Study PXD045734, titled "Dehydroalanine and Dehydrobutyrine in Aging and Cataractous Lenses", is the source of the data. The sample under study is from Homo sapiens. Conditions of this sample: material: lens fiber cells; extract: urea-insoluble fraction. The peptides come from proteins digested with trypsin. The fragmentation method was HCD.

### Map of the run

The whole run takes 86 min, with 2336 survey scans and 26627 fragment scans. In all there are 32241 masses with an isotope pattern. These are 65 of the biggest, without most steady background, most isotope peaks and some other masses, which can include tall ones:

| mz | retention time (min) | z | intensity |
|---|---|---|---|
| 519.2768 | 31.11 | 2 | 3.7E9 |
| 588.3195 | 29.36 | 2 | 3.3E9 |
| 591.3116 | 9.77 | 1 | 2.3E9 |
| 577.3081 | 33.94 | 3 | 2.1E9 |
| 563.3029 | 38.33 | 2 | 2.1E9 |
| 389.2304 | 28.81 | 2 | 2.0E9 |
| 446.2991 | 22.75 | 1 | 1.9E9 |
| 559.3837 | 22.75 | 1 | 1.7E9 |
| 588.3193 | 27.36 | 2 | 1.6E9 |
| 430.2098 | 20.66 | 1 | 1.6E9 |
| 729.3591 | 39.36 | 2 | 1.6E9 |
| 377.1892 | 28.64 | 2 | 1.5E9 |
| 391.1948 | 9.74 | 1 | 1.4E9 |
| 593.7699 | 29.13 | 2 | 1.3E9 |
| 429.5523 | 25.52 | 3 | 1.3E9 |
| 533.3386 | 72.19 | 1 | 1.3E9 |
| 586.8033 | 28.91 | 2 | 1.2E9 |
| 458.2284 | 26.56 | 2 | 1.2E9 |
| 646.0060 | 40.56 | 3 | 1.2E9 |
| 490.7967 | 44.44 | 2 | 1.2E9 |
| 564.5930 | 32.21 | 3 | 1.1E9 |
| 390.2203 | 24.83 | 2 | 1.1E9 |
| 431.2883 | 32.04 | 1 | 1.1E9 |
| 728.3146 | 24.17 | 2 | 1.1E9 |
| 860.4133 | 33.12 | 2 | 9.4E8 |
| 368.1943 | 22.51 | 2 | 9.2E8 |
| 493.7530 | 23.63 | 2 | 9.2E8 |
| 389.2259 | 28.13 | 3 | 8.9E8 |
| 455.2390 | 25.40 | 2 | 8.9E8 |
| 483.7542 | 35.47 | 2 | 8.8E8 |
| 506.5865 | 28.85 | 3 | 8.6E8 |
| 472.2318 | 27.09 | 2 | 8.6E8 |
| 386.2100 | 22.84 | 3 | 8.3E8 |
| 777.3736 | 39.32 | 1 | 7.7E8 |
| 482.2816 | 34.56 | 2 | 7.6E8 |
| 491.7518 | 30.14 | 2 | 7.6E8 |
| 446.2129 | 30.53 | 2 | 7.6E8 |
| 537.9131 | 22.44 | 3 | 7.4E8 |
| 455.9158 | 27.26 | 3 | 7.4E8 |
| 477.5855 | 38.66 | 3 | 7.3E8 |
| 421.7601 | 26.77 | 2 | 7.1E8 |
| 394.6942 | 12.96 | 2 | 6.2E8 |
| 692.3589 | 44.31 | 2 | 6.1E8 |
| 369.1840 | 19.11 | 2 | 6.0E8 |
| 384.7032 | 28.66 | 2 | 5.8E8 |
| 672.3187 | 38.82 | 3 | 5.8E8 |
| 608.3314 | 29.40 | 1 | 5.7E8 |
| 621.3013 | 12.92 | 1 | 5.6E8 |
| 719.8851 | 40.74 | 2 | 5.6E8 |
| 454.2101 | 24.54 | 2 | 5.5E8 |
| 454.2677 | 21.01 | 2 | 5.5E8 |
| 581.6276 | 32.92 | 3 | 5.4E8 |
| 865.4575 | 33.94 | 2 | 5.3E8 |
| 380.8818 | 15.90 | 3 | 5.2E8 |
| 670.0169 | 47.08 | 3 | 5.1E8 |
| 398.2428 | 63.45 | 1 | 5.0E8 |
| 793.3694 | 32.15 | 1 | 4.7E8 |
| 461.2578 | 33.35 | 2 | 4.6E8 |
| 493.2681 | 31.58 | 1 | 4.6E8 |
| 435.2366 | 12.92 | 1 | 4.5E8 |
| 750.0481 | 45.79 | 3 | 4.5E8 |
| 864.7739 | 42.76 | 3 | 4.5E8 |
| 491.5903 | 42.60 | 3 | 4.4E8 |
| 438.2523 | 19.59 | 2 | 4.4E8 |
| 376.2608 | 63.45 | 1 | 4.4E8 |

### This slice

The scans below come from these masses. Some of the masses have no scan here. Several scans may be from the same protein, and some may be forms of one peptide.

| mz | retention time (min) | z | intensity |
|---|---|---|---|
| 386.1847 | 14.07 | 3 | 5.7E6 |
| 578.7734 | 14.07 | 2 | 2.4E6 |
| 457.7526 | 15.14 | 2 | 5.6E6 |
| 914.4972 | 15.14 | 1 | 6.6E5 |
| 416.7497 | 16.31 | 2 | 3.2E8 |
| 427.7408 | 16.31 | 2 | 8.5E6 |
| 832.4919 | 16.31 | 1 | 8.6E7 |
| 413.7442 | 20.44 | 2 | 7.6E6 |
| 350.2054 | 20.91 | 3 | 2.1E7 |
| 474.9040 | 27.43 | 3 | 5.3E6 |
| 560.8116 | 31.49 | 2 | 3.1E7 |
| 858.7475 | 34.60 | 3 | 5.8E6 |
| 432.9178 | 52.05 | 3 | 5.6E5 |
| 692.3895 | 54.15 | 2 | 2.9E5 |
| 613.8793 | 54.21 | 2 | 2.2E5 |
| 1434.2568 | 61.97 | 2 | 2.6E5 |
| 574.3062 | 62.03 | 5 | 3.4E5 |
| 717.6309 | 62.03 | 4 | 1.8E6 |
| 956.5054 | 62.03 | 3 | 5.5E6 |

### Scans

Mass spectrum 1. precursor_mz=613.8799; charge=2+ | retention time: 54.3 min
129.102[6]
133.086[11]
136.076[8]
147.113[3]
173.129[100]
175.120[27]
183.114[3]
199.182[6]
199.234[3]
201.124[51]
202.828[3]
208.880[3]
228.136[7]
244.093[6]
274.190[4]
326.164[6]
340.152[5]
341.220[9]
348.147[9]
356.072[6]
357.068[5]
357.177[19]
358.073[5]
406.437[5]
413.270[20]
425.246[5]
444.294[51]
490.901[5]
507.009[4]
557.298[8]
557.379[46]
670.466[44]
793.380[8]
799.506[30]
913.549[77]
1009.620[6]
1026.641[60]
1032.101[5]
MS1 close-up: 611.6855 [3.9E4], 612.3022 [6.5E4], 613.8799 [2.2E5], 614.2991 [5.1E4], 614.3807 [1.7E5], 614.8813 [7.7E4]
Annotated peaks: -
Match: no peptide assigned

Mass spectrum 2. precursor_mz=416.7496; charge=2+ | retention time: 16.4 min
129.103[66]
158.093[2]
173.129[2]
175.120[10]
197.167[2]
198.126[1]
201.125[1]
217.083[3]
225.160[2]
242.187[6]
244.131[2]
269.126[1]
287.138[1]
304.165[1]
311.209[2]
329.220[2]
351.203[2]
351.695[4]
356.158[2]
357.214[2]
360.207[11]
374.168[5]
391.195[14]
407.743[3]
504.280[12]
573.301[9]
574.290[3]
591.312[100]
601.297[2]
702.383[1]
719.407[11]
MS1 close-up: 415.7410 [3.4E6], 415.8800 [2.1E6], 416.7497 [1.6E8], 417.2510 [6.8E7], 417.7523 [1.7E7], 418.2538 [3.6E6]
Annotated peaks:
* 175.120 = y1+ +R
* 304.165 = y2+ +E
* 391.195 = y3+ +S
* 504.280 = y4+ +I
* 591.312 = y5+ +S
* 719.407 = y6+ +K
* 360.207 = y6++
* 242.187 = b2+ +LK
* 329.220 = b3+ +S
* 158.093 = y1-NH3+
* 287.138 = y2-NH3+
* 374.168 = y3-NH3+
* 244.131 = y4-NH3++
* 573.301 = y5-H2O+
* 574.290 = y5-NH3+
* 702.383 = y6-NH3+
* 351.203 = y6-H2O++
* 351.695 = y6-NH3++
* 225.160 = b2-NH3+
* 311.209 = b3-H2O+
* 407.743 = parent-H2O++
* 173.129 = internal-SI-CO
* 201.125 = internal-SI
* 217.083 = internal-SE
Match: LKSISER (very high, 99%)
Source protein: Lens fiber major intrinsic protein (MIP, P30301)

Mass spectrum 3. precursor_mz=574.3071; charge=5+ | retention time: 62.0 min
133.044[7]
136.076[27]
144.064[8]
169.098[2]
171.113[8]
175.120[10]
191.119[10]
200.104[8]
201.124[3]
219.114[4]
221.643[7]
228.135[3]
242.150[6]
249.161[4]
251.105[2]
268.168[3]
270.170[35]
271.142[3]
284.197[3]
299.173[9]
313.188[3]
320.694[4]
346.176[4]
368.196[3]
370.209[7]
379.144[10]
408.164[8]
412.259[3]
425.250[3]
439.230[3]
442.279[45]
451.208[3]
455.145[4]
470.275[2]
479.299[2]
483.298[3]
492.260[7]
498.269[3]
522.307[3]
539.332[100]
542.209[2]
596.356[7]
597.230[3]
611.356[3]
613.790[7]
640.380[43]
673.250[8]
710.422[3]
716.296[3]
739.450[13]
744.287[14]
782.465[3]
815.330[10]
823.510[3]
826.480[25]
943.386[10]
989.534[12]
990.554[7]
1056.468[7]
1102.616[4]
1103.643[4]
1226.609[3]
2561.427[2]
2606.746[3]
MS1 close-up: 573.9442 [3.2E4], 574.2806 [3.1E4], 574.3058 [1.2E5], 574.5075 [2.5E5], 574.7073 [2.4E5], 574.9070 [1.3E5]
Annotated peaks:
* 175.120 = y1+ +R
* 442.279 = y4+ +PAV
* 221.643 = y4++
* 539.332 = y5+ +P
* 270.170 = y5++
* 640.380 = y6+ +T
* 320.694 = y6++
* 739.450 = y7+ +V
* 826.480 = y8+ +S
* 219.114 = b2+ +AF
* 379.144 = b3+ +C[Carbamidomethyl]
* 542.209 = b4+ +Y
* 673.250 = b5+ +M
* 744.287 = b6+ +A
* 815.330 = b7+ +A
* 943.386 = b8+ +Q
* 1056.468 = b9+ +L
* 425.250 = y4-NH3+
* 522.307 = y5-NH3+
* 191.119 = a2+
* 716.296 = a6+
* 169.098 = internal-PA
* 171.113 = internal-LG
* 200.104 = internal-AQ
* 201.124 = internal-VT
* 228.135 = internal-GAV
* 242.150 = internal-QL
* 251.105 = internal-YS
* 268.168 = internal-PAV
* 271.142 = internal-AAQ
* 284.197 = internal-LLG
* 299.173 = internal-GAVA
* 313.188 = internal-AQL
* 412.259 = internal-QLLG
* 455.145 = internal-C[Carbamidomethyl]YM
* 133.044 = immonium C(cam)
* 136.076 = immonium Y
Match: AFC[Carbamidomethyl]YMAAQLLGAVAGAAVLYSVTPPAVR (very high, 99%)
Source protein: Lens fiber major intrinsic protein (MIP, P30301)

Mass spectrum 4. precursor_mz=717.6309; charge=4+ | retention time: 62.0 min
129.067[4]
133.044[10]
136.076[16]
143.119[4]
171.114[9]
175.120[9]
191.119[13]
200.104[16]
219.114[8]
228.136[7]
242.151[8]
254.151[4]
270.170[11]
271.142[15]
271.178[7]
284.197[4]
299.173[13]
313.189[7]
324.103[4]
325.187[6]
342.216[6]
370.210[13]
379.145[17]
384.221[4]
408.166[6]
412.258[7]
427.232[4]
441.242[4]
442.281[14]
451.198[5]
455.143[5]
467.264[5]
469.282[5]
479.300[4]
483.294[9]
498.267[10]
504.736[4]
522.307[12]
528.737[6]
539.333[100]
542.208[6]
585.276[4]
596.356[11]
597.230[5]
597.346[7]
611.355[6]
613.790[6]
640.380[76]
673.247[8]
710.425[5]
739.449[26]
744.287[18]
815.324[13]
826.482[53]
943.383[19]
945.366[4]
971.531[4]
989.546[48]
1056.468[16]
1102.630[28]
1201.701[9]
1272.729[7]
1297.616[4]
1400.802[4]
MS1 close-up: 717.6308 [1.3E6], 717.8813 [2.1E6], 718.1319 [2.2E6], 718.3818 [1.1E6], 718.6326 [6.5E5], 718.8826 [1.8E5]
The same neutral mass as scan 3, at another charge and at about the same time. The peaks in common include scan 3's b9+, y1+, y4+, y5+, y5++, y6+, y7+ and y8+.
Annotated peaks:
* 175.120 = y1+ +R
* 442.281 = y4+ +PAV
* 539.333 = y5+ +P
* 270.170 = y5++
* 640.380 = y6+ +T
* 739.449 = y7+ +V
* 826.482 = y8+ +S
* 989.546 = y9+ +Y
* 1102.630 = y10+ +L
* 1201.701 = y11+ +V
* 1272.729 = y12+ +A
* 1400.802 = y14+ +GA
* 219.114 = b2+ +AF
* 379.145 = b3+ +C[Carbamidomethyl]
* 542.208 = b4+ +Y
* 673.247 = b5+ +M
* 744.287 = b6+ +A
* 815.324 = b7+ +A
* 943.383 = b8+ +Q
* 1056.468 = b9+ +L
* 1297.616 = b12+ +LGA
* 522.307 = y5-NH3+
* 971.531 = y9-H2O+
* 191.119 = a2+
* 129.067 = internal-GA
* 143.119 = internal-LG-CO
* 171.114 = internal-LG
* 200.104 = internal-AQ
* 228.136 = internal-GAV
* 242.151 = internal-QL
* 271.142 = internal-AAQ
* 284.197 = internal-LLG
* 299.173 = internal-GAVA
* 313.189 = internal-AQL
* 324.103 = internal-C[Carbamidomethyl]Y
* 412.258 = internal-QLLG
* 455.143 = internal-C[Carbamidomethyl]YM
* 133.044 = immonium C(cam)
* 136.076 = immonium Y
Match: AFC[Carbamidomethyl]YMAAQLLGAVAGAAVLYSVTPPAVR (very high, 99%)
Source protein: Lens fiber major intrinsic protein (MIP, P30301)

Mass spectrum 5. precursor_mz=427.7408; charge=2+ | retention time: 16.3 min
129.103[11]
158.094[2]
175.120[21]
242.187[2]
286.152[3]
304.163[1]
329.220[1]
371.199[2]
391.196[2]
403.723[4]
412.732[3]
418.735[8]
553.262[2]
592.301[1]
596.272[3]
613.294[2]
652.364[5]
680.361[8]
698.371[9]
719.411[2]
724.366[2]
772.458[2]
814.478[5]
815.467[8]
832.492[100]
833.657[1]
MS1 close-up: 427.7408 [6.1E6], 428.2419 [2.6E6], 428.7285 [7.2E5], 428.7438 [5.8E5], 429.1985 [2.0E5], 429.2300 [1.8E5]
Annotated peaks: -
Match: not identified

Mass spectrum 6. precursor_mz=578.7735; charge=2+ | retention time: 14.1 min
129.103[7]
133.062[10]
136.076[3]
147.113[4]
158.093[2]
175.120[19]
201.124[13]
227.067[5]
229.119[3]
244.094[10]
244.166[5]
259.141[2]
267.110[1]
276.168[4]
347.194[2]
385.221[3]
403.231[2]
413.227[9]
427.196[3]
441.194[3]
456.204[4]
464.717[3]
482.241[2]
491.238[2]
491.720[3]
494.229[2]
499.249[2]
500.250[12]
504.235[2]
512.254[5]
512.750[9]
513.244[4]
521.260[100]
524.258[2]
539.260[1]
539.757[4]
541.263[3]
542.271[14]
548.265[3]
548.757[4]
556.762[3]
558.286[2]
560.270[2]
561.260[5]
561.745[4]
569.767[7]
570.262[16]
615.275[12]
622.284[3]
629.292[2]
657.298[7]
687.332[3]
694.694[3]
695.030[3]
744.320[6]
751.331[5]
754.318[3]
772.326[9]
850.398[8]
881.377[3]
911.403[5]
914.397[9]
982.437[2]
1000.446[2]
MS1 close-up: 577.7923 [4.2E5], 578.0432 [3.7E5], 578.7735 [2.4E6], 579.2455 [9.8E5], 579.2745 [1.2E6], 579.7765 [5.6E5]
Annotated peaks:
* 175.120 = y1+ +R
* 276.168 = y2+ +T
* 413.227 = y3+ +H
* 542.271 = y4+ +E
* 657.298 = y5+ +D
* 772.326 = y6+ +N[Deamidated]
* 464.717 = y7++ +R
* 521.260 = y8++ +L
* 229.119 = b2+ +DL
* 385.221 = b3+ +R
* 500.250 = b4+ +N[Deamidated]
* 615.275 = b5+ +D
* 744.320 = b6+ +E
* 881.377 = b7+ +H
* 441.194 = b7++
* 491.720 = b8++ +T
* 158.093 = y1-NH3+
* 259.141 = y2-NH3+
* 524.258 = y4-H2O+
* 754.318 = y6-H2O+
* 911.403 = y7-NH3+
* 456.204 = y7-NH3++
* 512.254 = y8-H2O++
* 512.750 = y8-NH3++
* 482.241 = b4-H2O+
* 201.124 = a2+
* 569.767 = parent-H2O++
* 570.262 = parent-NH3++
* 267.110 = internal-EH
Match: DLRN[Deamidated]DEHTR (very high, 99%)
Source protein: Transforming protein RhoA (RHOA, P61586)

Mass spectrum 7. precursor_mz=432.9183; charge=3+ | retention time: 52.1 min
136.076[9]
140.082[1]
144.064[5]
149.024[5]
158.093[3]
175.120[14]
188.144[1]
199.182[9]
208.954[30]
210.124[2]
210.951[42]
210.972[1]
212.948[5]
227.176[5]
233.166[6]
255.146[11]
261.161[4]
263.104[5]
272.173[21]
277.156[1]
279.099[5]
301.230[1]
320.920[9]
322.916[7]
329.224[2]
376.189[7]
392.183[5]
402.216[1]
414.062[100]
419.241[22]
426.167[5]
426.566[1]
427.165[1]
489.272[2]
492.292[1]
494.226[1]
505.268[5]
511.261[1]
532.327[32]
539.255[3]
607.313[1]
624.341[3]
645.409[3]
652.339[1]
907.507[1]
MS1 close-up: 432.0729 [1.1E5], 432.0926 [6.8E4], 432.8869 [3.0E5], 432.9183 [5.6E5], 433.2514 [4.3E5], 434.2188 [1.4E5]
Annotated peaks:
* 175.120 = y1+ +R
* 272.173 = y2+ +P
* 419.241 = y3+ +F
* 210.124 = y3++
* 532.327 = y4+ +L
* 645.409 = y5+ +L
* 907.507 = y7+ +DF
* 227.176 = b2+ +LL
* 505.268 = b4+ +YD
* 652.339 = b5+ +F
* 158.093 = y1-NH3+
* 255.146 = y2-NH3+
* 402.216 = y3-NH3+
* 199.182 = a2+
* 624.341 = a5+
* 376.189 = internal-DFL
* 392.183 = internal-LYD
* 426.167 = internal-YDF
* 489.272 = internal-DFLL
* 539.255 = internal-LYDF
* 136.076 = immonium Y
Match: LLYDFLLFPR (very high, 99%)
Source protein: Lens fiber major intrinsic protein (MIP, P30301)

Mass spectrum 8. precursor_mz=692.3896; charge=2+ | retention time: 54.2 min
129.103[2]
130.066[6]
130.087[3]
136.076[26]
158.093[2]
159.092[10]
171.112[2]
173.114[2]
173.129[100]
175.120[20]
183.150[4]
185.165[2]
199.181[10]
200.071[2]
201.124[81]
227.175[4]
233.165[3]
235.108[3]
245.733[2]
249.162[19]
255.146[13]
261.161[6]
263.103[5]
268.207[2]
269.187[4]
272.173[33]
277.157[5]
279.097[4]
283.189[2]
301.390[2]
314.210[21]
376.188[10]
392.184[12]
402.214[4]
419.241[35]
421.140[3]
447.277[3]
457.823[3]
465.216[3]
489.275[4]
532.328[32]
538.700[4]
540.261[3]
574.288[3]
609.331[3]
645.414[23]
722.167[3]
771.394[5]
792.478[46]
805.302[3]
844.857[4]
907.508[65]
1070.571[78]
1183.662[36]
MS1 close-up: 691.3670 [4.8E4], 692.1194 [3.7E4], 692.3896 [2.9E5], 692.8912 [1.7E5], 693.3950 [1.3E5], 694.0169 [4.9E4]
Compared with scan 7, this peptide measures about 87.03 Da heavier. Shared peaks include that scan's y1+, y2+, y3+, y4+, y5+ and y7+. Moved by the same mass: that scan's b2+ to 314.210 (b3+ here).
Annotated peaks:
* 175.120 = y1+ +R
* 272.173 = y2+ +P
* 419.241 = y3+ +F
* 532.328 = y4+ +L
* 645.414 = y5+ +L
* 792.478 = y6+ +F
* 907.508 = y7+ +D
* 1070.571 = y8+ +Y
* 1183.662 = y9+ +L
* 201.124 = b2+ +SL
* 314.210 = b3+ +L
* 158.093 = y1-NH3+
* 255.146 = y2-NH3+
* 402.214 = y3-NH3+
* 574.288 = b5-H2O+
* 173.129 = a2+
* 199.181 = internal-LL-CO
* 227.175 = internal-LL
* 233.165 = internal-FL-CO
* 235.108 = internal-DF-CO
* 249.162 = internal-LY-CO
* 261.161 = internal-FL
* 263.103 = internal-DF
* 277.157 = internal-LY
* 279.097 = internal-YD
* 376.188 = internal-DFL
* 392.184 = internal-LYD
* 489.275 = internal-DFLL
* 136.076 = immonium Y
Match: SLLYDFLLFPR (very high, 99%)
Source protein: Lens fiber major intrinsic protein (MIP, P30301)

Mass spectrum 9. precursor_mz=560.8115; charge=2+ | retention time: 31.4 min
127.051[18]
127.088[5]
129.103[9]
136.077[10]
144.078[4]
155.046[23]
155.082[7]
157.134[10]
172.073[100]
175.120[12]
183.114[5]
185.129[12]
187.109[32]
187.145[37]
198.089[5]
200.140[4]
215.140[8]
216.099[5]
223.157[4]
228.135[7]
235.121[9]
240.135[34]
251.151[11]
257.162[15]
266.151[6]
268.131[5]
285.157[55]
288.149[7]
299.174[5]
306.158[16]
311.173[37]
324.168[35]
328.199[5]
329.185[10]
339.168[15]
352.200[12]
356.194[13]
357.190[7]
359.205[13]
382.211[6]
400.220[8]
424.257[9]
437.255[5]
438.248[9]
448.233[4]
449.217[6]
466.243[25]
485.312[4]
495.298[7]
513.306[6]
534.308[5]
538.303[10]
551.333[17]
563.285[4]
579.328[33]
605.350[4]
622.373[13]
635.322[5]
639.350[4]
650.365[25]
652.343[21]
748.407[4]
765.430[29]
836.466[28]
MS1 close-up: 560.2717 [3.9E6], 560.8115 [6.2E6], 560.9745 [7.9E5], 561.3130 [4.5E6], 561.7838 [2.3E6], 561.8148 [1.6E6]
Annotated peaks:
* 187.109 = y2+ +PA
* 324.168 = y3+ +H
* 437.255 = y4+ +L
* 538.303 = y5+ +T
* 652.343 = y6+ +N
* 765.430 = y7+ +L
* 836.466 = y8+ +A
* 172.073 = b2+ +GN
* 285.157 = b3+ +L
* 356.194 = b4+ +A
* 306.158 = y3-H2O+
* 635.322 = y6-NH3+
* 748.407 = y7-NH3+
* 155.046 = b2-NH3+
* 268.131 = b3-NH3+
* 339.168 = b4-NH3+
* 144.078 = a2+
* 257.162 = a3+
* 328.199 = a4+
* 157.134 = internal-LA-CO
* 185.129 = internal-LA
* 187.145 = internal-TL-CO
* 198.089 = internal-NT-H2O
* 200.140 = internal-NL-CO
* 215.140 = internal-TL
* 216.099 = internal-NT
* 223.157 = internal-LH-CO
* 228.135 = internal-NL
* 235.121 = internal-HP
* 251.151 = internal-LH
* 299.174 = internal-NLA
* 311.173 = internal-LNT-H2O
* 329.185 = internal-LNT
* 352.200 = internal-TLH
* 400.220 = internal-ALNT
* 466.243 = internal-NTLH
Match: GNLALNTLHPA (very high, 99%)
Source protein: Lens fiber major intrinsic protein (MIP, P30301)

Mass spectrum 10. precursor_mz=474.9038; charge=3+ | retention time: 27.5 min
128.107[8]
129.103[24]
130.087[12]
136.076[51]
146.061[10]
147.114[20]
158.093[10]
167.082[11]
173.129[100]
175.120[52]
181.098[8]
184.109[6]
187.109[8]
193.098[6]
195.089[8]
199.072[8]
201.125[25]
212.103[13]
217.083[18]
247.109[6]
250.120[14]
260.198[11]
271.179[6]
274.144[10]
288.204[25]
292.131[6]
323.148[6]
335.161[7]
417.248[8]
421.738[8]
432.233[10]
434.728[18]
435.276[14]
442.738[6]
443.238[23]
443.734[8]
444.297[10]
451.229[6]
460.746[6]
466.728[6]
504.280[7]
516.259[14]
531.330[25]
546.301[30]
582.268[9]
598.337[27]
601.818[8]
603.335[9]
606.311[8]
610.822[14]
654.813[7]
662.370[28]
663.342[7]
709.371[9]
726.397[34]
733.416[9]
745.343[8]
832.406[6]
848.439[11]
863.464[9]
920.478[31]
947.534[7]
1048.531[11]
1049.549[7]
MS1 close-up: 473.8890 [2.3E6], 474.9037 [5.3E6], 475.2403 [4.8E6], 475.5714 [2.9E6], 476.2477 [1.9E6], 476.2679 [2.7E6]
Annotated peaks:
* 175.120 = y1+ +R
* 288.204 = y2+ +L
* 435.276 = y3+ +F
* 598.337 = y4+ +Y
* 726.397 = y5+ +Q
* 863.464 = y6+ +H
* 432.233 = y6++
* 920.478 = y7+ +G
* 460.746 = y7++
* 1048.531 = y8+ +Q
* 606.311 = y9++ +Y
* 212.103 = b2+ +PN
* 158.093 = y1-NH3+
* 271.179 = y2-NH3+
* 709.371 = y5-NH3+
* 516.259 = y8-NH3++
* 654.813 = y10-NH3++
* 184.109 = a2+
* 323.148 = internal-QGH
* 136.076 = immonium Y
Match: PNYQGHQYFLR (very high, 99%)
Source protein: Gamma-crystallin B (CRYGB, P07316) (or a close relative)

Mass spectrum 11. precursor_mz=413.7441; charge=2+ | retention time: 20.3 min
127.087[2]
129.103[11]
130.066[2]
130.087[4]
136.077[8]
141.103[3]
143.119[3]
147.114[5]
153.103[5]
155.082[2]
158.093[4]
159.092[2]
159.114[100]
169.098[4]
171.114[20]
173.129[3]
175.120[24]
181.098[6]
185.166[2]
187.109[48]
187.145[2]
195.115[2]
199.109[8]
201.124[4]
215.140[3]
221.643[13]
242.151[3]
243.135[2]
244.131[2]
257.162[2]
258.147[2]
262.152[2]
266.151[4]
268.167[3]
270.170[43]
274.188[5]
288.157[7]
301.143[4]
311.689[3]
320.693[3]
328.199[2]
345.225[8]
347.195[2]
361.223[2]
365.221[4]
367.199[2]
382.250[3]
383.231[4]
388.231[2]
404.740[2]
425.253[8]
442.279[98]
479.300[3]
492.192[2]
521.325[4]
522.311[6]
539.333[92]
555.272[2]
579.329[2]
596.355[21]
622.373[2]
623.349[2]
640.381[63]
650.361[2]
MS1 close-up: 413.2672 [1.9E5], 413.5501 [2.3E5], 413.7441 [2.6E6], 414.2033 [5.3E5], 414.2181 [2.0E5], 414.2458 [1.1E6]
Compared with scan 4, this peptide measures about 2041.02 Da lighter. Recurring here: scan 4's y1+, y4+, y5+, y5++ and y6+.
Annotated peaks:
* 175.120 = y1+ +R
* 274.188 = y2+ +V
* 345.225 = y3+ +A
* 442.279 = y4+ +P
* 221.643 = y4++
* 539.333 = y5+ +P
* 270.170 = y5++
* 640.381 = y6+ +T
* 320.693 = y6++
* 187.109 = b2+ +SV
* 288.157 = b3+ +T
* 158.093 = y1-NH3+
* 257.162 = y2-NH3+
* 328.199 = y3-NH3+
* 425.253 = y4-NH3+
* 522.311 = y5-NH3+
* 622.373 = y6-H2O+
* 623.349 = y6-NH3+
* 311.689 = y6-H2O++
* 361.223 = y7-H2O++
* 169.098 = b2-H2O+
* 367.199 = b4-H2O+
* 159.114 = a2+
* 404.740 = parent-H2O++
* 143.119 = internal-AV-CO
* 171.114 = internal-AV
* 173.129 = internal-VT-CO
* 181.098 = internal-TP-H2O
* 195.115 = internal-PP
* 199.109 = internal-TP
* 201.124 = internal-VT
* 266.151 = internal-PPA
* 268.167 = internal-PAV
* 365.221 = internal-PPAV
Match: SVTPPAVR (very high, 99%)
Source protein: Lens fiber major intrinsic protein (MIP, P30301)

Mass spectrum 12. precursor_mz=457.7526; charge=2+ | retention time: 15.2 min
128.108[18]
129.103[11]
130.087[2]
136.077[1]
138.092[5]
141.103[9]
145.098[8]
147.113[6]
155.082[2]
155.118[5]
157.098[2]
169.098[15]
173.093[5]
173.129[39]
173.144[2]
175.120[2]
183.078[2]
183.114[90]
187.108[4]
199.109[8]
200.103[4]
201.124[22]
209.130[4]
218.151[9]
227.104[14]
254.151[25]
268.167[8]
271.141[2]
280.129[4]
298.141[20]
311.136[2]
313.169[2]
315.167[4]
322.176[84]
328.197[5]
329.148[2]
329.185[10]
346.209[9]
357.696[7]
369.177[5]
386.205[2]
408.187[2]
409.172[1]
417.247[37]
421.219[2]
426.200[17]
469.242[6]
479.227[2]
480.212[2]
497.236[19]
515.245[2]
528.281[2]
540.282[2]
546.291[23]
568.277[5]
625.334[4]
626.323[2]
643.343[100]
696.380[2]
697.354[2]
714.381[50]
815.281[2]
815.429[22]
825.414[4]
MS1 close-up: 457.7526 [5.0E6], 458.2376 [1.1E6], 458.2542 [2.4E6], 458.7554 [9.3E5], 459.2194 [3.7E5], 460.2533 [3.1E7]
Annotated peaks:
* 147.113 = y1+ +K
* 218.151 = y2+ +A
* 346.209 = y3+ +Q
* 417.247 = y4+ +A
* 209.130 = y4++
* 546.291 = y5+ +E
* 643.343 = y6+ +P
* 322.176 = y6++
* 714.381 = y7+ +A
* 357.696 = y7++
* 815.429 = y8+ +T
* 201.124 = b2+ +VT
* 697.354 = b7+
* 129.103 = y1-H2O+
* 130.087 = y1-NH3+
* 328.197 = y3-H2O+
* 329.185 = y3-NH3+
* 528.281 = y5-H2O+
* 625.334 = y6-H2O+
* 626.323 = y6-NH3+
* 313.169 = y6-H2O++
* 183.114 = b2-H2O+
* 254.151 = b3-H2O+
* 173.129 = a2+
* 141.103 = internal-AP-CO
* 145.098 = internal-TA-CO
* 155.082 = internal-TA-H2O
* 169.098 = internal-AP
* 173.093 = internal-TA
* 199.109 = internal-PE-CO
* 200.103 = internal-AQ
* 227.104 = internal-PE
* 271.141 = internal-AQA
* 280.129 = internal-APE-H2O
* 298.141 = internal-APE
* 311.136 = internal-EAQ-H2O
* 329.148 = internal-EAQ
* 369.177 = internal-APEA
* 426.200 = internal-PEAQ
* 497.236 = internal-PEAQA
Match: VTAPEAQAK (very high, 99%)
Source protein: Sodium/potassium/calcium exchanger 2 (SLC24A2, Q9UI40)

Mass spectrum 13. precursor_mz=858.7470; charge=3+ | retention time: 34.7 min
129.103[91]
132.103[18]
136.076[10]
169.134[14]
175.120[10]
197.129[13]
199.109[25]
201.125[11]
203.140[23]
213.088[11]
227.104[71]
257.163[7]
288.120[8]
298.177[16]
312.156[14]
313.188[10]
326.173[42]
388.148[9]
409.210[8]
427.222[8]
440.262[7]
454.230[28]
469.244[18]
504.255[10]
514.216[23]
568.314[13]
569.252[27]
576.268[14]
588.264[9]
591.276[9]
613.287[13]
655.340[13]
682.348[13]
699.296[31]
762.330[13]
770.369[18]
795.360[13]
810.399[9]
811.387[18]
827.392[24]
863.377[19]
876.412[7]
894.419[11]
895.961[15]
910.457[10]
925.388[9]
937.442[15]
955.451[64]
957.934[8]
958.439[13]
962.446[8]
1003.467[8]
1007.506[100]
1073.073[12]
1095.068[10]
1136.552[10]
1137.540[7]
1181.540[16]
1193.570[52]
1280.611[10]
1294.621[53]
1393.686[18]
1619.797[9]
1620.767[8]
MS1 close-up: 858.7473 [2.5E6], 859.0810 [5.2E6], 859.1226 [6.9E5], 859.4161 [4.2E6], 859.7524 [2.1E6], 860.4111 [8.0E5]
Annotated peaks:
* 132.103 = y1+ +L
* 203.140 = y2+ +A
* 1137.540 = y10+
* 1620.767 = y15+
* 257.163 = b3+ +GAK
* 469.244 = b5+ +PD
* 568.314 = b6+ +V
* 655.340 = b7+ +S
* 958.439 = b19++
* 313.188 = y3-H2O+
* 937.442 = b10-NH3+
Match: GAKPDVSNGQPEVTGEPVELNTQAL, carrying an aluminium ion in place of three protons (+23.958 Da) at an undetermined site (low, 40%)
Source protein: Lens fiber major intrinsic protein (MIP, P30301), if the peptide is right

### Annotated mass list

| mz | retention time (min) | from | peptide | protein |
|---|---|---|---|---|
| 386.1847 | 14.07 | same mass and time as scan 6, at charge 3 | DLRN[Deamidated]DEHTR | RHOA |
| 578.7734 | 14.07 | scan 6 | DLRN[Deamidated]DEHTR | RHOA |
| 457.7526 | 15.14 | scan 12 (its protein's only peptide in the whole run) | VTAPEAQAK | SLC24A2 (rests on one peptide) |
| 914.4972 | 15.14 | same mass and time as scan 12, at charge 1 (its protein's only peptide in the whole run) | VTAPEAQAK | SLC24A2 (rests on one peptide) |
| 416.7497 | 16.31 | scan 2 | LKSISER | MIP |
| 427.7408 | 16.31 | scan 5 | unlabelled | - |
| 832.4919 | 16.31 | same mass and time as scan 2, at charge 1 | LKSISER | MIP |
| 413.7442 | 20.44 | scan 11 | SVTPPAVR | MIP |
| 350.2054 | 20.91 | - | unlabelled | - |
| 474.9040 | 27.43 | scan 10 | PNYQGHQYFLR | CRYGB (or a close relative) |
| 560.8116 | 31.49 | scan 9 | GNLALNTLHPA | MIP |
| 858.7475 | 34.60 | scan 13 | GAKPDVSNGQPEVTGEPVELNTQAL, carrying an aluminium ion in place of three protons (+23.958 Da) at an undetermined site (only a guess) | MIP, if the peptide is right |
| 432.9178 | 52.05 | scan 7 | LLYDFLLFPR | MIP |
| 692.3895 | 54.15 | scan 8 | SLLYDFLLFPR | MIP |
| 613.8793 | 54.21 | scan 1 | unlabelled | - |
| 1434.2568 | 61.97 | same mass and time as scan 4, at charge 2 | AFC[Carbamidomethyl]YMAAQLLGAVAGAAVLYSVTPPAVR | MIP |
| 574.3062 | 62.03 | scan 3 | AFC[Carbamidomethyl]YMAAQLLGAVAGAAVLYSVTPPAVR | MIP |
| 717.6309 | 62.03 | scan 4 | AFC[Carbamidomethyl]YMAAQLLGAVAGAAVLYSVTPPAVR | MIP |
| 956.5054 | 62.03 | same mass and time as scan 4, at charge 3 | AFC[Carbamidomethyl]YMAAQLLGAVAGAAVLYSVTPPAVR | MIP |

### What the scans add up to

- Scans 2, 3, 4, 7, 8, 9 and 11: 6 peptides of Lens fiber major intrinsic protein (MIP, P30301). These scans cover residues 86-124 and 216-233 of its 263 residues. Scan 13 may belong here too.